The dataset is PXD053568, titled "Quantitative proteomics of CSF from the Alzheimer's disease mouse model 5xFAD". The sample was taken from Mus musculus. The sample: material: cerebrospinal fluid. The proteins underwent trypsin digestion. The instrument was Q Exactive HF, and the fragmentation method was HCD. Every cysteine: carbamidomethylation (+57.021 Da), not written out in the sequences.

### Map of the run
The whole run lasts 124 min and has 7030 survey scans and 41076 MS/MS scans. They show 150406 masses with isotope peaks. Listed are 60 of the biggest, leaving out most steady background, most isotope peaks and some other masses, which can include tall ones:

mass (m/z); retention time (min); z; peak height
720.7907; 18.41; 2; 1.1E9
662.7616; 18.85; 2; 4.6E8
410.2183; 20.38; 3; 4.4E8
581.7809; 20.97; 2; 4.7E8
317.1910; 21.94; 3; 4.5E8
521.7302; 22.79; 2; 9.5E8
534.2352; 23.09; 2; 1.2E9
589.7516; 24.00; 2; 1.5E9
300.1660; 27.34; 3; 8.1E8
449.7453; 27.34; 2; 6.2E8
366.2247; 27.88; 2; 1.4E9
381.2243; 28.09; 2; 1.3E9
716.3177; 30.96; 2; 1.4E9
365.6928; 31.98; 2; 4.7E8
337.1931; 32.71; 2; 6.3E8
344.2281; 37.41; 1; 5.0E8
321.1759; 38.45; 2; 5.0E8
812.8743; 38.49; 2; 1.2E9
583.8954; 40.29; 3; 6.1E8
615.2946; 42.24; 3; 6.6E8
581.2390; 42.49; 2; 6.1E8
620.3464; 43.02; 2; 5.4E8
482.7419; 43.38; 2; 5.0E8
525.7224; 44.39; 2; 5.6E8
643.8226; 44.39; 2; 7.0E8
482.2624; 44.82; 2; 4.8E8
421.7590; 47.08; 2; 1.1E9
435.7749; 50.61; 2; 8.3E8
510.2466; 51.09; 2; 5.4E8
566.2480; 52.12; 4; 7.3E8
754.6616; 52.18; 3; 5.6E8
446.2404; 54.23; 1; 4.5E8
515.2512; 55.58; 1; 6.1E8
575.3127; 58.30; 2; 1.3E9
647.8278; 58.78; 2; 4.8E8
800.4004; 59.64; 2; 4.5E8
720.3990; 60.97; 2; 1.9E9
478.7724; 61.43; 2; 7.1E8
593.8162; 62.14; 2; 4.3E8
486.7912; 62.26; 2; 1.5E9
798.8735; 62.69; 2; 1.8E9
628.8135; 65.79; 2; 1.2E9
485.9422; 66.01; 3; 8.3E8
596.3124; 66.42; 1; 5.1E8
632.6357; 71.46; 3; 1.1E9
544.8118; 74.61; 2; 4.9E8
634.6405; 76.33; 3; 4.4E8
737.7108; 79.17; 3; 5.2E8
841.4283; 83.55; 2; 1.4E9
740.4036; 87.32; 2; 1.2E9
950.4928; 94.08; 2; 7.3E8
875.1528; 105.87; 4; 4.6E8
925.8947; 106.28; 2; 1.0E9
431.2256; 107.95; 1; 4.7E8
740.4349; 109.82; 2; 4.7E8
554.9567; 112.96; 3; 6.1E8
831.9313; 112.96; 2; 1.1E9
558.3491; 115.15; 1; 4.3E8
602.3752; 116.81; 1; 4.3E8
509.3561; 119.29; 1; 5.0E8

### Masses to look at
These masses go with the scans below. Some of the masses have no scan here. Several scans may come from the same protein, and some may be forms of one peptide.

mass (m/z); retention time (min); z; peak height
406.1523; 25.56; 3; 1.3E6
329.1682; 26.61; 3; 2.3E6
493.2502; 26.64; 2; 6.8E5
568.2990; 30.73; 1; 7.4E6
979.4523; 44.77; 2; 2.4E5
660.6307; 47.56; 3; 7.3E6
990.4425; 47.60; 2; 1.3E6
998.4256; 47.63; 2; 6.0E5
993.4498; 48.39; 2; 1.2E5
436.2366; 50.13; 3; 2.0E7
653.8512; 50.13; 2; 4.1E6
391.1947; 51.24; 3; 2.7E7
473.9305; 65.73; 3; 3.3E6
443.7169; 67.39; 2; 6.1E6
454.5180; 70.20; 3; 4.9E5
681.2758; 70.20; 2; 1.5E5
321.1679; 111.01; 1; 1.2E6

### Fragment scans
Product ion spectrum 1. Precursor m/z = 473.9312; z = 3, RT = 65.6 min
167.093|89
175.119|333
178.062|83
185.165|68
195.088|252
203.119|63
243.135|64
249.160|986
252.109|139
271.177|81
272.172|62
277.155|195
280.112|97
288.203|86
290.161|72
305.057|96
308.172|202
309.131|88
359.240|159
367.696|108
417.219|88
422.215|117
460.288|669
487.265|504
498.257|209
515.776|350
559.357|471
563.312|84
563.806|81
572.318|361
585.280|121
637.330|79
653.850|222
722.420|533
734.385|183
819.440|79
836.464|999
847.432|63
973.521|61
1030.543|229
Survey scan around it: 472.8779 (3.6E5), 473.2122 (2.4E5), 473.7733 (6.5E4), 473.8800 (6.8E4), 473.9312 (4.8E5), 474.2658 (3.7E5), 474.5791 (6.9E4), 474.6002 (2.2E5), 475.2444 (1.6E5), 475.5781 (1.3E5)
Fragment ions: {"175.119": "y1 +R", "288.203": "y2 +I", "359.240": "y3 +A", "460.288": "y4 +T", "559.357": "y5 +V", "722.420": "y6 +Y", "836.464": "y7 +N", "973.521": "y8 +H", "487.265": "y8^2", "1030.543": "y9 +G", "515.776": "y9^2", "572.318": "y10^2 +L", "653.850": "y11^2 +Y", "277.155": "b2 +LY", "271.177": "y2-NH3", "819.440": "y7-NH3", "563.312": "y10-H2O^2", "563.806": "y10-NH3^2", "422.215": "b7-H2O^2", "249.160": "a2", "167.093": "GH-CO internal", "195.088": "GH internal", "252.109": "HN internal", "308.172": "LGH internal", "309.131": "GHN internal"}
Candidate peptides:
1. LYLGHNYVTAIR	99%

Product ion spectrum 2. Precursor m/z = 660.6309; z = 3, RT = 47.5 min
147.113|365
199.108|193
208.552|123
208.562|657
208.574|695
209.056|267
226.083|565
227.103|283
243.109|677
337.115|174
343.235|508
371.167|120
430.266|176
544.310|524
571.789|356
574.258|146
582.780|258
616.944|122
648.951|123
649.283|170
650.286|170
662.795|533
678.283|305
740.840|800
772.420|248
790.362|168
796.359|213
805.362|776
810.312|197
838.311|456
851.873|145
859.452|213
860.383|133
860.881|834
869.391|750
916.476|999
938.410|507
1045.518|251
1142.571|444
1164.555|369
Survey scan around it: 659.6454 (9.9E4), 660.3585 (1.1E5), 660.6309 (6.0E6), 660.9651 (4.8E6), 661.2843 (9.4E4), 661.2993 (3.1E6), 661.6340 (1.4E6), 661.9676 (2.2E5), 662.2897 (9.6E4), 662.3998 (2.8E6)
Fragment ions: none
Candidate peptides: unidentified

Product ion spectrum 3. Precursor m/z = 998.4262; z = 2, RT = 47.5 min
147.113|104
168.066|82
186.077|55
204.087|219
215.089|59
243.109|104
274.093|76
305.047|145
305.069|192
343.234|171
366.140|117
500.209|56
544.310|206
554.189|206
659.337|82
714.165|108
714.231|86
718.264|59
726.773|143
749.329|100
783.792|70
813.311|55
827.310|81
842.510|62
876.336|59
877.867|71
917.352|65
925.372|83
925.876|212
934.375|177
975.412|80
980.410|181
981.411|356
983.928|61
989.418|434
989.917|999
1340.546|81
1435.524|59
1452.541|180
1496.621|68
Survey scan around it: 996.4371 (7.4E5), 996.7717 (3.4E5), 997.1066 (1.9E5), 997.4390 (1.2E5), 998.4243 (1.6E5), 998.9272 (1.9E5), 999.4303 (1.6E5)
Fragment ions: {"147.113": "y1 +K", "343.234": "y3 +PV", "544.310": "y5 +NS", "659.337": "y6 +D", "1340.546": "y12", "1496.621": "y14 +GV", "243.109": "b2 +NQ", "500.209": "b4 +QE", "1452.541": "b13", "1435.524": "b13-NH3", "989.418": "parent-H2O^2", "989.917": "parent-NH3^2"}
Candidate peptides:
1. NQQEGVCPEGSIDNSPVK + a calcium ion in place of two protons (+37.947 Da) (site open)	40%

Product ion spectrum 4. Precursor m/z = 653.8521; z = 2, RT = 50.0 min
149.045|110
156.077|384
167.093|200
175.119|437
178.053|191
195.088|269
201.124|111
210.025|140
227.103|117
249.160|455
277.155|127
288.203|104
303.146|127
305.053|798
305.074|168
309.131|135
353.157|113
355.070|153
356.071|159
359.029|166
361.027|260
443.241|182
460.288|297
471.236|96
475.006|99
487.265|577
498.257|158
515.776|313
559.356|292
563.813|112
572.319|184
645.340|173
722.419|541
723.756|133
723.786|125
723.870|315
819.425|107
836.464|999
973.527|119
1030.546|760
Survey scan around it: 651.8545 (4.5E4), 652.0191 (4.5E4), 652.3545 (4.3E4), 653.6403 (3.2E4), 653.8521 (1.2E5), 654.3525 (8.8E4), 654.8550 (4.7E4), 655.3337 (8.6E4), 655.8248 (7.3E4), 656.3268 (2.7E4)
Against scan 1, this peptide measures about 113.08 Da lighter. Recurring here: scan 1's y5, y6, y7, y8, y8^2, y9, y9^2 and y10^2.
Fragment ions: {"175.119": "y1 +R", "288.203": "y2 +I", "460.288": "y4 +TA", "559.356": "y5 +V", "722.419": "y6 +Y", "836.464": "y7 +N", "973.527": "y8 +H", "487.265": "y8^2", "1030.546": "y9 +G", "515.776": "y9^2", "572.319": "y10^2 +L", "277.155": "b2 +YL", "471.236": "b4 +GH", "249.160": "a2", "443.241": "a4", "645.340": "parent-NH3^2", "167.093": "GH-CO internal", "195.088": "GH internal", "201.124": "VT internal", "309.131": "GHN internal"}
Candidate peptides:
1. YLGHNYVTAIR	99%

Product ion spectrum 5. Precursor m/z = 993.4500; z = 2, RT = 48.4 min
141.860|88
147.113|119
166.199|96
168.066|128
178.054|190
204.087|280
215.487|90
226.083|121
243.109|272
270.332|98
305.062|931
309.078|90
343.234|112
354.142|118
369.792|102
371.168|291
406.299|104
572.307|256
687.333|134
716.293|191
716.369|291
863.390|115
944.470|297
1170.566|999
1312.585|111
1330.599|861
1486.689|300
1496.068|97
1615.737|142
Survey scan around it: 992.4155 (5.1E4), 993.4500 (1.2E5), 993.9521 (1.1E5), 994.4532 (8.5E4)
Fragment ions: {"147.113": "y1 +K", "343.234": "y3 +PV", "572.307": "y5 +NS[Formyl]", "687.333": "y6 +D", "944.470": "y9 +GSI", "1170.566": "y11 +PE", "1330.599": "y12 +C", "1486.689": "y14 +GV", "1615.737": "y15 +E", "243.109": "b2 +NQ", "371.168": "b3 +Q", "1312.585": "y12-H2O", "863.390": "y16-H2O^2", "226.083": "b2-NH3", "354.142": "b3-NH3"}
Candidate peptides:
1. NQQEGVCPEGSIDNS[Formyl]PVK	85%

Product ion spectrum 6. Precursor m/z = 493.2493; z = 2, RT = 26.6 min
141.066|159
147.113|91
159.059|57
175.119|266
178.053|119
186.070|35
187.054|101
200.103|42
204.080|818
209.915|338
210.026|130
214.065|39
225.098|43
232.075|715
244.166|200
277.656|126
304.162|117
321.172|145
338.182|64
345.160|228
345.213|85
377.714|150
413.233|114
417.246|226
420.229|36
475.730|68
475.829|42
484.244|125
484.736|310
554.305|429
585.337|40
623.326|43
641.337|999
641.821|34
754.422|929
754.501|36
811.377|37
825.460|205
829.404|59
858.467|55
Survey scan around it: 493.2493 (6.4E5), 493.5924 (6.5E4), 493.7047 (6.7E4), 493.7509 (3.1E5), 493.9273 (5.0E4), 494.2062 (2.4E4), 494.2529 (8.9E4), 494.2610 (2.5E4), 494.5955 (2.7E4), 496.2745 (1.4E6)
Fragment ions: {"175.119": "y1 +R", "304.162": "y2 +E", "417.246": "y3 +L", "554.305": "y4 +H", "277.656": "y4^2", "641.337": "y5 +S", "321.172": "y5^2", "754.422": "y6 +L", "377.714": "y6^2", "825.460": "y7 +A", "413.233": "y7^2", "232.075": "b2 +CA", "345.160": "b3 +L", "811.377": "b7", "623.326": "y5-H2O", "214.065": "b2-H2O", "204.080": "a2", "484.244": "parent-H2O^2", "484.736": "parent-NH3^2", "225.098": "SH internal", "338.182": "LSH internal"}
Candidate peptides:
1. CALSHLER	99%

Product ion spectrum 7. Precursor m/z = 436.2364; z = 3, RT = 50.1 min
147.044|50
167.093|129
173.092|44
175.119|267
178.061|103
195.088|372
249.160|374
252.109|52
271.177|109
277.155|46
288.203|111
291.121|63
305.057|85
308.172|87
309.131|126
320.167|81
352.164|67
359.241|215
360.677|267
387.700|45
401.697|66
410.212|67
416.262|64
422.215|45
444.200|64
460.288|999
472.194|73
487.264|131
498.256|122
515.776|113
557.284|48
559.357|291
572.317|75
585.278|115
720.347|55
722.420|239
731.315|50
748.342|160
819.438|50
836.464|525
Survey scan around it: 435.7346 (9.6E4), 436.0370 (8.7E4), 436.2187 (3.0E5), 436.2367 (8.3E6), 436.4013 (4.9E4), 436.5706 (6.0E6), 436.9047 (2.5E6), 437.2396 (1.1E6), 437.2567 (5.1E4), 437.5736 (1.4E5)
Same neutral mass as scan 4, at another charge and at about the same time. The peaks in common include scan 4's y2, y4, y5, y6, y7, y8^2, y9^2 and y10^2.
Fragment ions: {"175.119": "y1 +R", "288.203": "y2 +I", "359.241": "y3 +A", "460.288": "y4 +T", "559.357": "y5 +V", "722.420": "y6 +Y", "836.464": "y7 +N", "487.264": "y8^2 +H", "515.776": "y9^2 +G", "572.317": "y10^2 +L", "277.155": "b2 +YL", "585.278": "b5 +GHN", "748.342": "b6 +Y", "271.177": "y2-NH3", "819.438": "y7-NH3", "731.315": "b6-NH3", "249.160": "a2", "557.284": "a5", "720.347": "a6", "167.093": "GH-CO internal", "173.092": "TA internal", "195.088": "GH internal", "252.109": "HN internal", "308.172": "LGH internal", "309.131": "GHN internal", "422.215": "LGHN internal", "472.194": "GHNY internal"}
Candidate peptides:
1. YLGHNYVTAIR	99%

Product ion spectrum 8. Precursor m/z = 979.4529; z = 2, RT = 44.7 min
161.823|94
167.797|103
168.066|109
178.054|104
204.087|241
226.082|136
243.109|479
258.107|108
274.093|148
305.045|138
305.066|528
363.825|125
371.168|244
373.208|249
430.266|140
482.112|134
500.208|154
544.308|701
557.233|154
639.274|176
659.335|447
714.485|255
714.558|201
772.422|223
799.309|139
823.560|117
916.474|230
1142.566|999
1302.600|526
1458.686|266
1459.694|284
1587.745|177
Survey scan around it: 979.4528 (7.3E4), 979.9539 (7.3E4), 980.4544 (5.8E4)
Relative to scan 5, this peptide measures about 27.99 Da lighter. Recurring here: that scan's b2 and b3. Shifted by that mass: that scan's y5 to 544.308, y6 to 659.335, y9 to 916.474, y11 to 1142.566, y12 to 1302.600.
Fragment ions: {"430.266": "y4", "544.308": "y5 +N", "659.335": "y6 +D", "772.422": "y7 +I", "916.474": "y9 +GS", "1142.566": "y11 +PE", "1302.600": "y12 +C", "1458.686": "y14 +GV", "1587.745": "y15 +E", "243.109": "b2 +NQ", "371.168": "b3 +Q", "500.208": "b4 +E", "557.233": "b5 +G", "226.082": "b2-NH3", "639.274": "b6-NH3", "799.309": "b7-NH3", "258.107": "QE internal", "1459.694": "y14 iso1"}
Candidate peptides:
1. NQQEGVCPEGSIDNSPVK	99%

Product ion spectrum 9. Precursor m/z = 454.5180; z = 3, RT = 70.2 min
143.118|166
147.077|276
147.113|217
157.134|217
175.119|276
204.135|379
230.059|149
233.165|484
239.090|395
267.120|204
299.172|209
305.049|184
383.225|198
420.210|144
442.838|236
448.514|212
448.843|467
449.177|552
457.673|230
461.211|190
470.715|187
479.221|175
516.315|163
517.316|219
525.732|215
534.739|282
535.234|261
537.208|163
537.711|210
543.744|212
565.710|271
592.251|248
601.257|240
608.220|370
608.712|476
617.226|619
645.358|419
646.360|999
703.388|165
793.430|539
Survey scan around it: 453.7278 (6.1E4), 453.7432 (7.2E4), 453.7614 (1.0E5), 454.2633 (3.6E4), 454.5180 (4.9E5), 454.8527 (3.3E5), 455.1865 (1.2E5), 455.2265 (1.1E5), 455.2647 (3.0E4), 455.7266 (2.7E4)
Fragment ions: {"147.113": "y1 +K", "204.135": "y2 +G", "479.221": "y8^2", "543.744": "y9^2 +E", "601.257": "y10^2 +D", "534.739": "y9-H2O^2", "535.234": "y9-NH3^2", "592.251": "y10-H2O^2", "448.514": "parent-H2O^3", "448.843": "parent-NH3^3", "449.177": "parent-NH3^3 iso1"}
Candidate peptides:
1. CDEWSIISEGK plus a calcium ion in place of two protons (+37.947 Da), site not determined	90%

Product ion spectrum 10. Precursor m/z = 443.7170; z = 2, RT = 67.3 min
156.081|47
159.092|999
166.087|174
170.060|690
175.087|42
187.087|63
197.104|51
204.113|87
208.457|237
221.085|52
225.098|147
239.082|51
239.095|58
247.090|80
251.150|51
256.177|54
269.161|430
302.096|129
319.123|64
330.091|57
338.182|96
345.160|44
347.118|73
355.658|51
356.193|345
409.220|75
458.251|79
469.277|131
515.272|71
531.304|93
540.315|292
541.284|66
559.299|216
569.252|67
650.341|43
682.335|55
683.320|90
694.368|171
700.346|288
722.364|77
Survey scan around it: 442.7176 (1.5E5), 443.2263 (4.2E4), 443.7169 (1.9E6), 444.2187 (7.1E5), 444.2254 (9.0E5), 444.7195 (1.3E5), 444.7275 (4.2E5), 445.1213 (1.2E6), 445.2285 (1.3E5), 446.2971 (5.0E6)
Fragment ions: {"269.161": "y2 +HL", "356.193": "y3 +S", "469.277": "y4 +L", "540.315": "y5 +A", "700.346": "y6 +C", "347.118": "b2 +WC", "251.150": "y2-H2O", "338.182": "y3-H2O", "682.335": "y6-H2O", "319.123": "a2", "197.104": "SH-CO internal", "225.098": "SH internal", "345.160": "CAL internal", "409.220": "ALSH internal", "159.092": "Imm-W"}
Candidate peptides:
1. WCALSHL	99%

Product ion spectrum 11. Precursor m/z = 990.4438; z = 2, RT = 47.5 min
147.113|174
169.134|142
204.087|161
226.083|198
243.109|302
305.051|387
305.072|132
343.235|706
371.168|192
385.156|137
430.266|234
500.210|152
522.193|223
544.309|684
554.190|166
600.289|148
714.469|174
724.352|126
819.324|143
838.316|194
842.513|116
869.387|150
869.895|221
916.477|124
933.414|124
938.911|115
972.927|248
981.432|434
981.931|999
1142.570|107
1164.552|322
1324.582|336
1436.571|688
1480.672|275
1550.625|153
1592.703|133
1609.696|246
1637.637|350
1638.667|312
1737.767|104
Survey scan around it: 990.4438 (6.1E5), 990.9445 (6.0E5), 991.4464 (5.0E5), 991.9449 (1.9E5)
Against scan 8, this peptide measures about 21.98 Da heavier. The peaks in common include scan 8's b2, b3, b4, y4, y5 and y9. Moved by the same mass: that scan's y11 to 1164.552, y12 to 1324.582, y14 to 1480.672.
Fragment ions: {"147.113": "y1 +K", "343.235": "y3 +PV", "430.266": "y4 +S", "544.309": "y5 +N", "916.477": "y9", "1164.552": "y11 +PE[Cation:Na]", "1324.582": "y12 +C", "1480.672": "y14 +GV", "1737.767": "y16 +QE", "869.387": "y16^2", "933.414": "y17^2 +Q", "243.109": "b2 +NQ", "371.168": "b3 +Q", "500.210": "b4 +E", "1436.571": "b13", "1550.625": "b14 +N", "1637.637": "b15 +S", "1592.703": "y15-NH3", "226.083": "b2-NH3", "981.432": "parent-H2O^2", "981.931": "parent-NH3^2", "869.895": "y16^2 iso1"}
Candidate peptides:
1. NQQEGVCPEGSIDNSPVK with a sodium ion in place of a proton (+21.982 Da); the site is not settled	90%

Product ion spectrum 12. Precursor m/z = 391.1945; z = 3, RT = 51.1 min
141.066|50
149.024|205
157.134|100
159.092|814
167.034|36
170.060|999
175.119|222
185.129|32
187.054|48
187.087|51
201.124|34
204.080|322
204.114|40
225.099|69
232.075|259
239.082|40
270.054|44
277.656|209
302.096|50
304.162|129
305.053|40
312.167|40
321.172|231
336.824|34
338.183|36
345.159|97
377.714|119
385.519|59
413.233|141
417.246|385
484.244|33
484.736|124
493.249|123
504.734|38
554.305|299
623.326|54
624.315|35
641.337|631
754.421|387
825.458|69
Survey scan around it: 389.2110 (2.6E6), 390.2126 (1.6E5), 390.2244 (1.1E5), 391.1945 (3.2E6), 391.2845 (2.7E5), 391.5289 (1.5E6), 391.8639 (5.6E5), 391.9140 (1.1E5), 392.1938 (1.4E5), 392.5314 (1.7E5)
Against scan 6, the neutral mass is about 186.08 Da heavier. Recurring here: scan 6's y4, y4^2, y5, y5^2, y6, y6^2, y7 and y7^2.
Fragment ions: {"175.119": "y1 +R", "304.162": "y2 +E", "417.246": "y3 +L", "554.305": "y4 +H", "277.656": "y4^2", "641.337": "y5 +S", "321.172": "y5^2", "754.421": "y6 +L", "377.714": "y6^2", "825.458": "y7 +A", "413.233": "y7^2", "493.249": "y8^2 +C", "623.326": "y5-H2O", "624.315": "y5-NH3", "312.167": "y5-H2O^2", "484.244": "y8-H2O^2", "484.736": "y8-NH3^2", "385.519": "parent-NH3^3", "157.134": "AL-CO internal", "185.129": "AL internal", "201.124": "LS internal", "204.080": "CA-CO internal", "225.099": "SH internal", "232.075": "CA internal", "338.183": "LSH internal", "345.159": "CAL internal", "159.092": "Imm-W"}
Candidate peptides:
1. WCALSHLER	99%

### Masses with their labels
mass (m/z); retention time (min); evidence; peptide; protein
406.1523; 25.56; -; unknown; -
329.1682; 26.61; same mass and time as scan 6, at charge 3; CALSHLER; Tf
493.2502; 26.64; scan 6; CALSHLER; Tf
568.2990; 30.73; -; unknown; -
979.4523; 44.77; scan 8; NQQEGVCPEGSIDNSPVK; Tf
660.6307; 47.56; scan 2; unknown; -
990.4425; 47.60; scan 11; NQQEGVCPEGSIDNSPVK, carrying a sodium ion in place of a proton (+21.982 Da) at an undetermined site; Tf
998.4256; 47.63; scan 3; NQQEGVCPEGSIDNSPVK with a calcium ion in place of two protons (+37.947 Da) (unlocalised) (only a guess); Tf, if the peptide is right
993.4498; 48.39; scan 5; NQQEGVCPEGSIDNS[Formyl]PVK; Tf
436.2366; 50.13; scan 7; YLGHNYVTAIR; Tf
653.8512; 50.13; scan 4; YLGHNYVTAIR; Tf
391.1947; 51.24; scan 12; WCALSHLER; Tf
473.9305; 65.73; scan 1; LYLGHNYVTAIR; Tf
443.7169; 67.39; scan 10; WCALSHL; Tf
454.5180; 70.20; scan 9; CDEWSIISEGK with a calcium ion in place of two protons (+37.947 Da); the site is not settled; Tf
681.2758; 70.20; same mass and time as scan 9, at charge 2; CDEWSIISEGK with a calcium ion in place of two protons (+37.947 Da); the site is not settled; Tf
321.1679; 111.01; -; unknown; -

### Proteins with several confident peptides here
- Scans 1, 4, 5, 6, 7, 8, 9, 10, 11 and 12: 7 peptides of Serotransferrin (Tf, Q921I1). These scans cover residues 332-370 and 373-383 of its 697 residues. Scan 3 may belong here too.